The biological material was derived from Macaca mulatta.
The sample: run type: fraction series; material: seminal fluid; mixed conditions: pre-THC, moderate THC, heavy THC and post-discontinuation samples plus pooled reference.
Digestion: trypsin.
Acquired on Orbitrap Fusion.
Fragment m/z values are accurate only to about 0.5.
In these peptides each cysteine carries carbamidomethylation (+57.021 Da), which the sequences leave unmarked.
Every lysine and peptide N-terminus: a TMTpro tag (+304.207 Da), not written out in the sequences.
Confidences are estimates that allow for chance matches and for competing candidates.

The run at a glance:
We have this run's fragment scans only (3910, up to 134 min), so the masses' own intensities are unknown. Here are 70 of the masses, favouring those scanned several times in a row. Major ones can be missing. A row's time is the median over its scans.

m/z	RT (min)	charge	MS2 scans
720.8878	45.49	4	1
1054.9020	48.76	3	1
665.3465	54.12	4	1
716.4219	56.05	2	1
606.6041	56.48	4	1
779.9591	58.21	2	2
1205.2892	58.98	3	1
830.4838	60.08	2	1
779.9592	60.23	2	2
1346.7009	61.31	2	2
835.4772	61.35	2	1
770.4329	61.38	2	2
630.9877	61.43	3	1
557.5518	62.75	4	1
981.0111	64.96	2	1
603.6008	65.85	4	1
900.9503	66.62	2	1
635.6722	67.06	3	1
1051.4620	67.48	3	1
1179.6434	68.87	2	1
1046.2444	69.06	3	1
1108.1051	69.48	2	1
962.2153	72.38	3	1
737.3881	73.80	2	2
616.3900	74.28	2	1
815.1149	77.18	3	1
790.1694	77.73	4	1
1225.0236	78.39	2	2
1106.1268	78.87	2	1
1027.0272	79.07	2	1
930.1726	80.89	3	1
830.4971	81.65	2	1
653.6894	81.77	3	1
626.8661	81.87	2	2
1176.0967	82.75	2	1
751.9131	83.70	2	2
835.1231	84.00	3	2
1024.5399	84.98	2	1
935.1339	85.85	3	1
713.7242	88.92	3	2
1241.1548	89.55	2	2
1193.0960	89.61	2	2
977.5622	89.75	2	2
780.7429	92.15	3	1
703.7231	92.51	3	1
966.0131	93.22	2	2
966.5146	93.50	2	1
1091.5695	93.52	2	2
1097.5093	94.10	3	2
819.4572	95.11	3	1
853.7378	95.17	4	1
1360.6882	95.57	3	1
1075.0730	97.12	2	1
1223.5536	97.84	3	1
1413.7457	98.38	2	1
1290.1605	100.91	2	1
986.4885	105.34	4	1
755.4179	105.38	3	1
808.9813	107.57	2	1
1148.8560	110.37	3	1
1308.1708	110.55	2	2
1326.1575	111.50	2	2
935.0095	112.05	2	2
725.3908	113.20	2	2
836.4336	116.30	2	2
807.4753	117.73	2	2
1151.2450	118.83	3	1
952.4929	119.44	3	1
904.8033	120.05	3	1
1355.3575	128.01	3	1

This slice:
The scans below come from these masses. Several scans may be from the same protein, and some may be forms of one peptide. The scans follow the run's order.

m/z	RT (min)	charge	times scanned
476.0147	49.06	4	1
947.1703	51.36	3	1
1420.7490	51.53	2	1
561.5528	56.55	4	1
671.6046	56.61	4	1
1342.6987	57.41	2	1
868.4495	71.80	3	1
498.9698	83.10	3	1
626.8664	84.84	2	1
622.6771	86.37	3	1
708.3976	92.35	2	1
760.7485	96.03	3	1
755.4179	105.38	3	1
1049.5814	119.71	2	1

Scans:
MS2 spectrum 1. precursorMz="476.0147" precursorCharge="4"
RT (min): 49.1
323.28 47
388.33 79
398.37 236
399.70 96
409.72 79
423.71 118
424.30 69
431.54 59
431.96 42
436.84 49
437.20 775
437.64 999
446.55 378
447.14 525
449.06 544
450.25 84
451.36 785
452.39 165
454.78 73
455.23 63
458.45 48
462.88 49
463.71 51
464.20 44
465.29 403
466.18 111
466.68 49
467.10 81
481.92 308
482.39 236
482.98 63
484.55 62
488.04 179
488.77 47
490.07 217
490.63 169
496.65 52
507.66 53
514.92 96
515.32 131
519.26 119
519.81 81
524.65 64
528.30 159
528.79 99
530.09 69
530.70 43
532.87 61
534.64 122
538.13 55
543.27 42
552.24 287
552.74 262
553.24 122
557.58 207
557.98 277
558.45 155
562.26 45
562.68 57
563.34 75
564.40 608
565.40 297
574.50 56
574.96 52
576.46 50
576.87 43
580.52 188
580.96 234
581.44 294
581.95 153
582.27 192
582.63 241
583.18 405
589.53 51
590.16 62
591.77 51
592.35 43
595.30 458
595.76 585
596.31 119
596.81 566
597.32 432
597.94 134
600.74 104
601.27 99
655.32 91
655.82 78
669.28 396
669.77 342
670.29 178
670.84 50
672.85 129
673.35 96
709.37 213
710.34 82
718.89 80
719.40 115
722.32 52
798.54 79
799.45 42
Peak annotations:
451.36,y1
564.40,y2
798.54,y4
528.30,y6++
597.32,y7++
465.29,b1
562.26,b2
709.37,b3
552.24,b6++
600.74,b7++
669.28,b8++
437.20,a1
452.39,y1 isotope
466.18,b1 isotope
565.40,y2 isotope
710.34,b3 isotope
799.45,y4 isotope
ID: CPFHEQPHLK - confident

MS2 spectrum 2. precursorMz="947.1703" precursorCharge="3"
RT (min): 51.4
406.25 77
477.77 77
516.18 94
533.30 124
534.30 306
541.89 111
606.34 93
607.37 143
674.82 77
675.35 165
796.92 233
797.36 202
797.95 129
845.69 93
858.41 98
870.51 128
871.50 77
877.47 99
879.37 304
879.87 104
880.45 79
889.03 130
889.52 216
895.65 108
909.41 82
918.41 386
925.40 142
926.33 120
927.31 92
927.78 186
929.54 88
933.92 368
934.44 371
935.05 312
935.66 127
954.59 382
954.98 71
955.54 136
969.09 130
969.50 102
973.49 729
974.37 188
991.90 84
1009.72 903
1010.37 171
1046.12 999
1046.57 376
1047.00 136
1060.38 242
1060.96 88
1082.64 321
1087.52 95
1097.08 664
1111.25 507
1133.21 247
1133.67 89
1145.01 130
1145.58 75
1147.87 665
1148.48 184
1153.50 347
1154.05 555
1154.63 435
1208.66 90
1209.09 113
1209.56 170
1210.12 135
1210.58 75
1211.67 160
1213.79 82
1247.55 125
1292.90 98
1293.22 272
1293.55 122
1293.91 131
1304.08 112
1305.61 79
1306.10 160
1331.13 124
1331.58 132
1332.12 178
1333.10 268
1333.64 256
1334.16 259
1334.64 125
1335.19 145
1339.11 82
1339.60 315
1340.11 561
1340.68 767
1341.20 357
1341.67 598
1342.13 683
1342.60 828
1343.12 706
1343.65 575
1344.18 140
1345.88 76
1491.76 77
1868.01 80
Peak annotations:
607.37,y2
954.59,y5
477.77,y5++
1082.64,y6
541.89,y6++
1211.67,y7
606.34,y7++
674.82,y8++
796.92,y10++
933.92,y12++
1154.05,y16++
406.25,b1
534.30,b2
858.41,b5
973.49,b6
1087.52,b7
1247.55,b8
1491.76,b10
879.37,b12++
1060.38,b15++
1333.10,b17++
870.51,b12-H2O++
1868.01,b13-H2O
991.90,b14++ or y13++
974.37,b6 isotope
ID: TQPNLDNCPFHEQPHLKR - confident

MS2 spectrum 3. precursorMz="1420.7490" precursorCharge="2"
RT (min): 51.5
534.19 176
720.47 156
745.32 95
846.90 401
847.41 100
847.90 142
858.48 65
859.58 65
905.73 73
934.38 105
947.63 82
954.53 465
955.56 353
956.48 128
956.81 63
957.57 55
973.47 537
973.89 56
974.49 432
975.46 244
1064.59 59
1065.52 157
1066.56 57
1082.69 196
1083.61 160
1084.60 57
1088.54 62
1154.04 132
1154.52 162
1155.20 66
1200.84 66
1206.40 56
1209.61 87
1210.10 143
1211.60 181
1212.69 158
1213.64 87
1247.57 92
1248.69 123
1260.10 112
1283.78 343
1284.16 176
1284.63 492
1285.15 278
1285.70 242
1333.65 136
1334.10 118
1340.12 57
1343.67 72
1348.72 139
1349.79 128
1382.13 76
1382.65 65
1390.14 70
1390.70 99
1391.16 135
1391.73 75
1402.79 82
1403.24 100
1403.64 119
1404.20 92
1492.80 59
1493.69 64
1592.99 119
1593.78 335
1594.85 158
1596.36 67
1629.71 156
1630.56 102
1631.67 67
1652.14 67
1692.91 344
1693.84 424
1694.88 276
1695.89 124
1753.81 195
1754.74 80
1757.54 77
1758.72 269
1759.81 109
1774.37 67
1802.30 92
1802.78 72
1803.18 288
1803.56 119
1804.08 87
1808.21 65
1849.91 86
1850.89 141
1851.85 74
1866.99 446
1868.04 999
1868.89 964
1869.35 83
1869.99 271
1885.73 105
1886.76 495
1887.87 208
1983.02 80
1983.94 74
Compared with scan 2, the neutral mass is about 0.99 Da heavier. Shared peaks include that scan's b2, b5, b6, y5, y6, y7, y12++ and y16++.
Peak annotations:
720.47,y3
954.53,y5
1082.69,y6
1211.60,y7
1348.72,y8
1868.04,y12
934.38,y12++
1983.02,y13
1154.04,y16++
534.19,b2
745.32,b4
858.48,b5
973.47,b6
1088.54,b7
1492.80,b10
1629.71,b11
1758.72,b12
1886.76,b13
1333.65,b17++
1064.59,y6-H2O
1065.52,y6-NH3
1849.91,y12-H2O
1850.89,y12-NH3
955.56,y5 isotope
1066.56,y6-NH3 isotope
1083.61,y6 isotope
1212.69,y7 isotope
1349.79,y8 isotope
1493.69,b10 isotope
1630.56,b11 isotope
1759.81,b12 isotope
1851.85,y12-NH3 isotope
1868.89,y12 isotope
1887.87,b13 isotope
ID: TQPNLDN[+0.9840]CPFHEQPHLKR - probable

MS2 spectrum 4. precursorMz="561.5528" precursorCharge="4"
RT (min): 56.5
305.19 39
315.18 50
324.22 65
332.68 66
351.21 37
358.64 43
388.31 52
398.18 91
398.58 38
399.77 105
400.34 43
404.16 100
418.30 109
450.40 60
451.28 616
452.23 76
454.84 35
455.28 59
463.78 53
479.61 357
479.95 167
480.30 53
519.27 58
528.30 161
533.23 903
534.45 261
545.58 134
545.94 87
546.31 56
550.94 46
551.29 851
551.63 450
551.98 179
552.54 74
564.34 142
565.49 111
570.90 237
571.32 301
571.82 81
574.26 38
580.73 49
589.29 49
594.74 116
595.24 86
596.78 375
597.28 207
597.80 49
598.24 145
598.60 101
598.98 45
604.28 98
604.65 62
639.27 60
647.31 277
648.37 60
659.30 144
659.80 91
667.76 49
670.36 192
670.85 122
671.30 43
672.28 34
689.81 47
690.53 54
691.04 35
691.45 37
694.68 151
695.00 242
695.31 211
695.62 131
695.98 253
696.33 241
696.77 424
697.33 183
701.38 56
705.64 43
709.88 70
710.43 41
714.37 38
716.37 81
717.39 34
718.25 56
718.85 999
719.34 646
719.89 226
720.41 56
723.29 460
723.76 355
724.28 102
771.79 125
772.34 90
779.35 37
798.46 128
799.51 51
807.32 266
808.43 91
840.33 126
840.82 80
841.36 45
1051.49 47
Against scan 1, the neutral mass is about 342.15 Da heavier. Recurring here: that scan's y1, y2, y4 and y6++. Shifted by that mass, divided by the ion's charge: scan 1's b1 to 807.32 (b4 here), b3 to 1051.49 (b6 here), b6++ to 723.29 (b9++ here), b7++ to 771.79 (b10++ here), b8++ to 840.33 (b11++ here).
Peak annotations:
451.28,y1
564.34,y2
701.38,y3
798.46,y4
399.77,y4++
528.30,y6++
596.78,y7++
670.36,y8++
718.85,y9++
479.61,y9+++
571.32,y11+++
418.30,b1
533.23,b2
647.31,b3
807.32,b4
1051.49,b6
594.74,b7++
659.30,b8++
723.29,b9++
771.79,b10++
840.33,b11++
452.23,y1 isotope
648.37,b3 isotope
799.51,y4 isotope
808.43,b4 isotope
ID: LDNCPFHEQPHLK - confident

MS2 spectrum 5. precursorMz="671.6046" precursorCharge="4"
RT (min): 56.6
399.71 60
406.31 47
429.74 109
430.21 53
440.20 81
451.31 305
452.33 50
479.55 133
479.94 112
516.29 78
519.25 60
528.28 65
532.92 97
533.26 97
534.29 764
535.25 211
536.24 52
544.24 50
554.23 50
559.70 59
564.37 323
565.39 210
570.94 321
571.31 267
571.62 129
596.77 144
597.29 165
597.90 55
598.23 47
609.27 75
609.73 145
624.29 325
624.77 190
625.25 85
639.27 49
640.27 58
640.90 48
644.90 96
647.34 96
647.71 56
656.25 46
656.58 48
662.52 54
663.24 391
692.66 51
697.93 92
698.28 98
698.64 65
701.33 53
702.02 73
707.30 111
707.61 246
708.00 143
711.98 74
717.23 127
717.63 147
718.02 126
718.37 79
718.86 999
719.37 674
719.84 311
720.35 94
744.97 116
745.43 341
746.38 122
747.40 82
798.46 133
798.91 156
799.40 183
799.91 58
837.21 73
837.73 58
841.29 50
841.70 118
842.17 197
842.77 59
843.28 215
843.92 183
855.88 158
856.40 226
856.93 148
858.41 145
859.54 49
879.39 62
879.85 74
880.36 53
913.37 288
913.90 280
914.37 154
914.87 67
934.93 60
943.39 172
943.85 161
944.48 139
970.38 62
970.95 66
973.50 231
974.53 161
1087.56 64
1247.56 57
Compared with scan 2, the neutral mass is about 156.10 Da lighter. Recurring here: scan 2's b1, b2, b5, b6, b7, b8 and b12++. Shifted by that mass, divided by the ion's charge: scan 2's y2 to 451.31 (y1 here), y5 to 798.46 (y4 here), y5++ to 399.71 (y4++ here), y7++ to 528.28 (y6++ here), y8++ to 596.77 (y7++ here).
Peak annotations:
451.31,y1
564.37,y2
798.46,y4
399.71,y4++
528.28,y6++
596.77,y7++
718.86,y9++
799.40,y10++
533.26,y10+++
856.40,y11++
570.94,y11+++
913.37,y12++
406.31,b1
534.29,b2
745.43,b4
858.41,b5
973.50,b6
1087.56,b7
1247.56,b8
624.29,b8++
879.39,b12++
943.39,b13++
516.29,b2-H2O
452.33,y1 isotope
535.25,b2 isotope
859.54,b5 isotope
974.53,b6 isotope
ID: TQPNLDNCPFHEQPHLK - confident

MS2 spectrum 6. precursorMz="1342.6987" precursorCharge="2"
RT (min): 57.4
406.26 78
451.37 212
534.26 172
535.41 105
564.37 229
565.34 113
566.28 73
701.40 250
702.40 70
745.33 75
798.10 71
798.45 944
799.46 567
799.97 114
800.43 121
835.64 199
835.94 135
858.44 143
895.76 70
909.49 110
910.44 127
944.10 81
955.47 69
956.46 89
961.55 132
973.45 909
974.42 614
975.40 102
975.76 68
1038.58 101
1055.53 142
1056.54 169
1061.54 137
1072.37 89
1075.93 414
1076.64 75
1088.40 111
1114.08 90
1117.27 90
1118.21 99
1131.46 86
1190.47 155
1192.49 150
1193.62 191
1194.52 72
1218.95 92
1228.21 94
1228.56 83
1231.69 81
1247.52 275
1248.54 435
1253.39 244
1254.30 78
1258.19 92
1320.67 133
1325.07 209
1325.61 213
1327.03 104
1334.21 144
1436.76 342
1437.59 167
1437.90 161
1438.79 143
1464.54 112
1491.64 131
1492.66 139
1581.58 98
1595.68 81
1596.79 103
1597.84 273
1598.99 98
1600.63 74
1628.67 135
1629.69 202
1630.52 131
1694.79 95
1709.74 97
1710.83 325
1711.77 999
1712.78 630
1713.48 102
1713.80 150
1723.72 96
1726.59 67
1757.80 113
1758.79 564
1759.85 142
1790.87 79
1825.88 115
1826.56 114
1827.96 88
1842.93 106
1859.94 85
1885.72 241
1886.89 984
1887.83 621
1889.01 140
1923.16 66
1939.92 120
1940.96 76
Relative to scan 5, the neutral mass is about 0.99 Da heavier. Shared peaks include that scan's b1, b2, b4, b5, b6, y1, y2 and y4.
Peak annotations:
451.37,y1
564.37,y2
701.40,y3
798.45,y4
1055.53,y6
1192.49,y7
1436.76,y9
1596.79,y10
1711.77,y11
1939.92,y13
1075.93,y15++
406.26,b1
534.26,b2
745.33,b4
858.44,b5
973.45,b6
1088.40,b7
1248.54,b8
1492.66,b10
1629.69,b11
1758.79,b12
1886.89,b13
909.49,y5-NH3
1038.58,y6-NH3
1694.79,y11-NH3
955.47,b6-H2O
956.46,b6-NH3
565.34,y2 isotope
702.40,y3 isotope
799.46,y4 isotope
974.42,b6 isotope
1437.59,y9 isotope
1630.52,b11 isotope
1712.78,y11 isotope
1759.85,b12 isotope
1887.83,b13 isotope
1940.96,y13 isotope
ID: TQPNLDN[+0.9840]CPFHEQPHLK - possible; else TQPNLDNCPFHEQ[+0.9840]PHLK - unlikely; else TQPNLDNCPFHEQPHLK via the M+1 peak - unlikely
Deamidation and a 13C precursor both add about 1 Da.

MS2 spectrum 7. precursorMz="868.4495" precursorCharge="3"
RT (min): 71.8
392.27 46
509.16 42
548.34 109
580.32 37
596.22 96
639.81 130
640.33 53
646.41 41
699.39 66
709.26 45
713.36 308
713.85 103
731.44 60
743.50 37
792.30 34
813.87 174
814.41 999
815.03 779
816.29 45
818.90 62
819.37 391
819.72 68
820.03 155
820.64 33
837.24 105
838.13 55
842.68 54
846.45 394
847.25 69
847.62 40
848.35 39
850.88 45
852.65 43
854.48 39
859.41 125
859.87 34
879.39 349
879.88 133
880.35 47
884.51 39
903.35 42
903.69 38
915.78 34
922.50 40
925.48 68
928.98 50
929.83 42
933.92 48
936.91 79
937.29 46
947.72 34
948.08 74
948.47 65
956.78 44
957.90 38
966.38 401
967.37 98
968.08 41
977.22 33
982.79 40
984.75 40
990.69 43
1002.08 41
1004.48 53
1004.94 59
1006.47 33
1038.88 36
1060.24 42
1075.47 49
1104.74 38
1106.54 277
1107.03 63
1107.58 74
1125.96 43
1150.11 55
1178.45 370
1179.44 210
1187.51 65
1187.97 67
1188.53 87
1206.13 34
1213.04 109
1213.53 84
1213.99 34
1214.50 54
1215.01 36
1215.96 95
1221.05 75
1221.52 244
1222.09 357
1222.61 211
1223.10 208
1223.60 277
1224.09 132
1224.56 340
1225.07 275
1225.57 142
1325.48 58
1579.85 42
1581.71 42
Peak annotations:
509.16,y4
596.22,y5
709.26,y6
837.24,y7
966.38,y8
1178.45,y10
1325.48,y11
879.39,y12++
936.91,y13++
1106.54,y16++
392.27,b1
731.44,b4
846.45,b5
639.81,b6++
713.85,b7++
819.37,b9++
948.08,b11++
1004.48,b12++
838.13,y7 isotope
967.37,y8 isotope
1179.44,y10 isotope
ID: SPLEDKFPDEQLSSSCR - confident

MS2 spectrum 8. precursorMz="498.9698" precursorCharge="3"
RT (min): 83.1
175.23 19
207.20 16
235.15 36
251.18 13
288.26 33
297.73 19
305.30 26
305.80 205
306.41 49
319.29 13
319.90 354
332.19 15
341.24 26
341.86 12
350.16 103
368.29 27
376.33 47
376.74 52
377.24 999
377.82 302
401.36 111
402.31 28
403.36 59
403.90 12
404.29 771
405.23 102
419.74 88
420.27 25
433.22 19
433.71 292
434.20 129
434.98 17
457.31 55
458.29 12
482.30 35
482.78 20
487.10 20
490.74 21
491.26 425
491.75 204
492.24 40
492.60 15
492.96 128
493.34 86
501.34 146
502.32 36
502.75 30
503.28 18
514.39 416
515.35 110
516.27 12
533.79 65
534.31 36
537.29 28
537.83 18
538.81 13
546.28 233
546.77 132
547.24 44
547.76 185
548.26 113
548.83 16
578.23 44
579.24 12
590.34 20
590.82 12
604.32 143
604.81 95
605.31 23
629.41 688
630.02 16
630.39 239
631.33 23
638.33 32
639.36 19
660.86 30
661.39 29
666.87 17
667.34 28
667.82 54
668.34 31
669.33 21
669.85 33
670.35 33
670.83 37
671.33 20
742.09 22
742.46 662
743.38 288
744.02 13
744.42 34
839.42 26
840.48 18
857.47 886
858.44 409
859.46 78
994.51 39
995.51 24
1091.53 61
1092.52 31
Peak annotations:
288.26,y2
401.36,y3
514.39,y4
629.41,y5
742.46,y6
857.47,y7
994.51,y8
546.28,y9++
404.29,b1
501.34,b2
638.33,b3
319.90,b3++
377.24,b4++
433.71,b5++
491.26,b6++
547.76,b7++
604.32,b8++
660.86,b9++
376.33,a1
493.34,prec-H2O+++
402.31,y3 isotope
405.23,b1 isotope
502.32,b2 isotope
515.35,y4 isotope
743.38,y6 isotope
858.44,y7 isotope
995.51,y8 isotope
ID: VPHDLDILLR - confident

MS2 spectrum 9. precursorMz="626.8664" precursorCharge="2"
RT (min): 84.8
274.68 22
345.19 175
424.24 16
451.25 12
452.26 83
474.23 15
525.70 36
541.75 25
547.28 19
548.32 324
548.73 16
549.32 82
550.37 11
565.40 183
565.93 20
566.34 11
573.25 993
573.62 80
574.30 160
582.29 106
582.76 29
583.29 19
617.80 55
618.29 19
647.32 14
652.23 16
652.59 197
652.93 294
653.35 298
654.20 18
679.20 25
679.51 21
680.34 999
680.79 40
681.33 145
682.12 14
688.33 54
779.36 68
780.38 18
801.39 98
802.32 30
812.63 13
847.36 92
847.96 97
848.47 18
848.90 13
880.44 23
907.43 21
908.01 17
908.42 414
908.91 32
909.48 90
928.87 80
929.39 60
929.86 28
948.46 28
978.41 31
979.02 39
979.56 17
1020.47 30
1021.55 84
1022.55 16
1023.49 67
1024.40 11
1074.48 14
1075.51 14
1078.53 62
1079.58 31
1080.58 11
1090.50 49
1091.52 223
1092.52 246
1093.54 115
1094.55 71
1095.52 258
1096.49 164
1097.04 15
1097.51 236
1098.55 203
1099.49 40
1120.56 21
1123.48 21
Peak annotations:
345.19,y3
573.25,y5
688.33,y6
801.39,y7
452.26,b1
565.40,b2
680.34,b3
779.36,b4
908.42,b5
1021.55,b6
1078.53,b7
880.44,a5
617.80,prec-H2O++
780.38,b4 isotope
802.32,y7 isotope
1022.55,b6 isotope
1079.58,b7 isotope
ID: FLDVELGR - confident

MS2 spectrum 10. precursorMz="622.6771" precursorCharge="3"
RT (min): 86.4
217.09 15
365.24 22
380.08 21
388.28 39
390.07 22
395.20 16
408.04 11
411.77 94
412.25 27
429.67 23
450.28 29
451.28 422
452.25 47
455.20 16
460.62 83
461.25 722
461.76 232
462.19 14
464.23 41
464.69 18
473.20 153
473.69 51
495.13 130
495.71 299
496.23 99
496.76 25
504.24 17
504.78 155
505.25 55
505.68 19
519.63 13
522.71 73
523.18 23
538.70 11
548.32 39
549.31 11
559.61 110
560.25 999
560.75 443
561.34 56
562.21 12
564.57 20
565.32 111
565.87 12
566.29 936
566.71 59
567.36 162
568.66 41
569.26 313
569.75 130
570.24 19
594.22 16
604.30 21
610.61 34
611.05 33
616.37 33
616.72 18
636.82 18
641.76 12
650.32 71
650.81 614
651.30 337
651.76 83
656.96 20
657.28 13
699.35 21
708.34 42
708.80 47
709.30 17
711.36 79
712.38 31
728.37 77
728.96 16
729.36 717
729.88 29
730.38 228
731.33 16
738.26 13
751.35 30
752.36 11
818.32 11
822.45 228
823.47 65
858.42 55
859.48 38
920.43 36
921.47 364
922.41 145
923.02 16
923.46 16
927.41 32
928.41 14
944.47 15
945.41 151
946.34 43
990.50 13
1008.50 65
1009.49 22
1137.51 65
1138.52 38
Peak annotations:
451.28,y1
566.29,y2
729.36,y3
365.24,y3++
858.42,y4
429.67,y4++
945.41,y5
473.20,y5++
522.71,y6++
604.30,b3
751.35,b4
822.45,b5
411.77,b5++
921.47,b6
461.76,b6++
1008.50,b7
504.78,b7++
1137.51,b8
569.26,b8++
650.81,b9++
708.34,b10++
548.32,y2-H2O
711.36,y3-H2O
927.41,y5-H2O
495.71,b7-H2O++
560.25,b8-H2O++
549.31,y2-H2O isotope
752.36,b4 isotope
823.47,b5 isotope
859.48,y4 isotope
922.41,b6 isotope
928.41,y5-H2O isotope
946.34,y5 isotope
1009.49,b7 isotope
1138.52,b8 isotope
ID: ALDFAVSEYN[+0.9840]K - confident

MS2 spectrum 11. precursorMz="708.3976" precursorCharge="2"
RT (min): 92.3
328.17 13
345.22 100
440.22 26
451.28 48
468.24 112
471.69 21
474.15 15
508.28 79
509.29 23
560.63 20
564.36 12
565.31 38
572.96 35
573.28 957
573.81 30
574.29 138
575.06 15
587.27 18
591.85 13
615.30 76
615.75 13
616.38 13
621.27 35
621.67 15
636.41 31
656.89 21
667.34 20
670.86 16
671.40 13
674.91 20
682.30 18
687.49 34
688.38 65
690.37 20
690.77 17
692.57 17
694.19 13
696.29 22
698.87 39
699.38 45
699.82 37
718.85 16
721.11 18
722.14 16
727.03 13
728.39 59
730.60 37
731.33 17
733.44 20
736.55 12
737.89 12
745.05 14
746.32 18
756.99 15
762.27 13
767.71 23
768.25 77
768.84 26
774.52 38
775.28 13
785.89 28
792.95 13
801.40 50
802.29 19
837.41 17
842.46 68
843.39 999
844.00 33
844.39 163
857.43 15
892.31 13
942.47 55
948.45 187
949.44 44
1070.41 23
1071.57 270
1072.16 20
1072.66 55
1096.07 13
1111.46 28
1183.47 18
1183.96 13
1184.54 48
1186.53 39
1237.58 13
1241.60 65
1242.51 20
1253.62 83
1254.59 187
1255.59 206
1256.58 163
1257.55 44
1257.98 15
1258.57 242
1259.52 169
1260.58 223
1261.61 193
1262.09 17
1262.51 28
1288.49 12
Relative to scan 9, this peptide measures about 163.06 Da heavier. Shared peaks include that scan's y3, y5, y6 and y7. Moved by the same mass: that scan's b1 to 615.30 (b2 here), b2 to 728.39 (b3 here), b3 to 843.39 (b4 here), b4 to 942.47 (b5 here), b5 to 1071.57 (b6 here).
Peak annotations:
345.22,y3
573.28,y5
688.38,y6
801.40,y7
948.45,y8
468.24,b1
615.30,b2
728.39,b3
843.39,b4
942.47,b5
1071.57,b6
1184.54,b7
1241.60,b8
440.22,a1
699.38,prec-H2O++
802.29,y7 isotope
949.44,y8 isotope
1242.51,b8 isotope
ID: YFLDVELGR - confident

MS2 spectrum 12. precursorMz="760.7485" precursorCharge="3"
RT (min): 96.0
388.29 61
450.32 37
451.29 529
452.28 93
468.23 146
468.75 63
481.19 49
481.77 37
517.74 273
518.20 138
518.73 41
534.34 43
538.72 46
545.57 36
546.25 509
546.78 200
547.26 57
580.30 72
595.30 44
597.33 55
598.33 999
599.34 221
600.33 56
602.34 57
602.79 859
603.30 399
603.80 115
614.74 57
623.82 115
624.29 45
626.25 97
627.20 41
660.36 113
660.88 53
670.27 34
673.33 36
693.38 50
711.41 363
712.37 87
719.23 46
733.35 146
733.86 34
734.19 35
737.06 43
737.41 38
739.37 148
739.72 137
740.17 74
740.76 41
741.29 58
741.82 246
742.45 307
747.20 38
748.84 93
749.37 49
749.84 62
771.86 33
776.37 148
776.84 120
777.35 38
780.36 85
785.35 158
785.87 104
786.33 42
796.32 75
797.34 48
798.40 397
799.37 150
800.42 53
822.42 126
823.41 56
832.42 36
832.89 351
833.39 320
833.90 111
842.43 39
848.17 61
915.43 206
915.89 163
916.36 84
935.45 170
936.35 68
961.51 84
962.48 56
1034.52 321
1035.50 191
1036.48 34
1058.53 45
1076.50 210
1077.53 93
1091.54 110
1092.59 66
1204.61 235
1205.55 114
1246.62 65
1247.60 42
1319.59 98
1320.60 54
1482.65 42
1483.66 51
Peak annotations:
451.29,y1
598.33,y2
711.41,y3
798.40,y4
961.51,y5
481.19,y5++
1076.50,y6
538.72,y6++
595.30,y7++
1246.62,y8
623.82,y8++
673.33,y9++
822.42,b5
935.45,b6
468.23,b6++
1034.52,b7
517.74,b7++
1091.54,b8
546.25,b8++
1204.61,b9
602.79,b9++
1319.59,b10
660.36,b10++
1482.65,b11
741.82,b11++
915.43,b14++
580.30,y2-H2O
780.36,y4-H2O
1058.53,y6-H2O
776.37,b12-H2O++
832.89,b13-H2O++
785.35,b12++ or y11-H2O++
452.28,y1 isotope
599.34,y2 isotope
712.37,y3 isotope
799.37,y4 isotope
823.41,b5 isotope
936.35,b6 isotope
962.48,y5 isotope
1035.50,b7 isotope
1077.53,y6 isotope
1092.59,b8 isotope
1205.55,b9 isotope
1247.60,y8 isotope
1320.60,b10 isotope
ID: SSVDELVGIDYSLM[+15.9949]K - confident

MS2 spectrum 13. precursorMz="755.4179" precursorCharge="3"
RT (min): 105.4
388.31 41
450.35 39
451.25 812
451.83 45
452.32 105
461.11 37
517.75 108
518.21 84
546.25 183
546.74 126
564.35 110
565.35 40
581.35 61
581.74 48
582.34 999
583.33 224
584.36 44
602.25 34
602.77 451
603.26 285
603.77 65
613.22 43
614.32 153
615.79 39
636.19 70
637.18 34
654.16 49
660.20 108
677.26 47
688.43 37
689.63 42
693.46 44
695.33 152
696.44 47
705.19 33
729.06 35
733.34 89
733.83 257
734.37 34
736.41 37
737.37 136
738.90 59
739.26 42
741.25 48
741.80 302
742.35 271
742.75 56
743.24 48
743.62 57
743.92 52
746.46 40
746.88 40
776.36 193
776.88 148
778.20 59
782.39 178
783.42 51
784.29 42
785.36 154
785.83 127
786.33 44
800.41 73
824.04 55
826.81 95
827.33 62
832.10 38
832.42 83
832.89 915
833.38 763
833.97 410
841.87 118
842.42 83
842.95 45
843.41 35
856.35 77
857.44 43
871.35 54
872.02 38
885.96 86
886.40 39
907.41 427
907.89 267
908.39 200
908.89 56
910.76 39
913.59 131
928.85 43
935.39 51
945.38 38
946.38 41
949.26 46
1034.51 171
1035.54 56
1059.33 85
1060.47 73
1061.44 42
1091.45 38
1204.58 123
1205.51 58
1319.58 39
Compared with scan 12, the neutral mass is about 15.99 Da lighter. The peaks in common include that scan's b8, b8++, b9, b9++, b10, b10++, b11++ and y1. Moved by the same mass, divided by the ion's charge: scan 12's b14++ to 907.41, y2 to 582.34, y3 to 695.33, y4 to 782.39, y8++ to 615.79.
Peak annotations:
451.25,y1
582.34,y2
695.33,y3
782.39,y4
615.79,y8++
693.46,b4
935.39,b6
1034.51,b7
517.75,b7++
1091.45,b8
546.25,b8++
1204.58,b9
602.77,b9++
1319.58,b10
660.20,b10++
741.80,b11++
785.36,b12++
841.87,b13++
907.41,b14++
564.35,y2-H2O
776.36,b12-H2O++
832.89,b13-H2O++
583.33,y2 isotope
696.44,y3 isotope
783.42,y4 isotope
1035.54,b7 isotope
1205.51,b9 isotope
ID: SSVDELVGIDYSLMK - confident

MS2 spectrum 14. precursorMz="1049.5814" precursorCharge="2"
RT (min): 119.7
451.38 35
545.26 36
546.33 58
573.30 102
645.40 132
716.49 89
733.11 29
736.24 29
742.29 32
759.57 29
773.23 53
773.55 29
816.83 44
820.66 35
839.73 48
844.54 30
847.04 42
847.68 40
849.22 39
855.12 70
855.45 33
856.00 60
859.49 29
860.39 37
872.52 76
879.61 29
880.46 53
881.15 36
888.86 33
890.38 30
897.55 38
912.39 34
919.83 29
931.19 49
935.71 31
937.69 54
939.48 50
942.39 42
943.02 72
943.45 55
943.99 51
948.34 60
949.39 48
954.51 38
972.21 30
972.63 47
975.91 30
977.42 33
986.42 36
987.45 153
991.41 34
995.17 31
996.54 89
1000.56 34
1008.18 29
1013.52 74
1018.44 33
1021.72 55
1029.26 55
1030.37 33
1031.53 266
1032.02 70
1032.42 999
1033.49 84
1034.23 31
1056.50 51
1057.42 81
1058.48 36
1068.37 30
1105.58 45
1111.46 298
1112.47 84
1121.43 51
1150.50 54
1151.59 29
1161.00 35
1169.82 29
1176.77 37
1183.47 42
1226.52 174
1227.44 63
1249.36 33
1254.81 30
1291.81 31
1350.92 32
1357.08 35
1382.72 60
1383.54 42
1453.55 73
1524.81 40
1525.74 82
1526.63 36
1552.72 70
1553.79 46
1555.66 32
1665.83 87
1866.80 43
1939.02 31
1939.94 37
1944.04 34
Compared with scan 11, this peptide measures about 682.37 Da heavier. Recurring here: scan 11's y5. Shifted by that mass: that scan's b1 to 1150.50 (b8 here), b4 to 1525.74 (b11 here).
Peak annotations:
573.30,y5
1111.46,y9
1226.52,y10
1552.72,y14
1665.83,y15
546.33,b2
645.40,b3
716.49,b4
773.55,b5
872.52,b6
987.45,b7
1150.50,b8
1525.74,b11
855.45,b6-NH3
844.54,a6
1112.47,y9 isotope
1151.59,b8 isotope
1227.44,y10 isotope
1526.63,b11 isotope
1553.79,y14 isotope
ID: QIVAGVN[+0.9840]YFLDVELGR - confident

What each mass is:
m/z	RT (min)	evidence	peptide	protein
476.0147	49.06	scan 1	CPFHEQPHLK	CST3
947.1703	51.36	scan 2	TQPNLDNCPFHEQPHLKR	CST3
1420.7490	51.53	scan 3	TQPNLDN[+0.9840]CPFHEQPHLKR	CST3
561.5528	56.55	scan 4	LDNCPFHEQPHLK	CST3
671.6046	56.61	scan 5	TQPNLDNCPFHEQPHLK	CST3
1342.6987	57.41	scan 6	TQPNLDN[+0.9840]CPFHEQPHLK (uncertain)	CST3
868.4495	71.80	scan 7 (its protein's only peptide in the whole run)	SPLEDKFPDEQLSSSCR	Dipeptidase (A0A8J8XBJ6) (rests on one peptide)
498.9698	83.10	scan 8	VPHDLDILLR	PLTP
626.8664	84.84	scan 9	FLDVELGR	CST3
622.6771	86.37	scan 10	ALDFAVSEYN[+0.9840]K	CST3
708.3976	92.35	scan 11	YFLDVELGR	CST3
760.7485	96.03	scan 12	SSVDELVGIDYSLM[+15.9949]K	PLTP
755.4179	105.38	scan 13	SSVDELVGIDYSLMK	PLTP
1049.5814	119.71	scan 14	QIVAGVN[+0.9840]YFLDVELGR	CST3

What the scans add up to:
- Scans 1, 2, 3, 4, 5, 6, 9, 10, 11 and 14: 8 peptides of Cystatin-C (CST3, O19092). These scans cover residues 52-62, 81-96 and 102-119 of its 146 residues.
- Scans 8, 12 and 13: 2 peptides of Phospholipid transfer protein (PLTP, F6RAY8). These scans cover residues 227-241 and 315-324 of its 516 residues.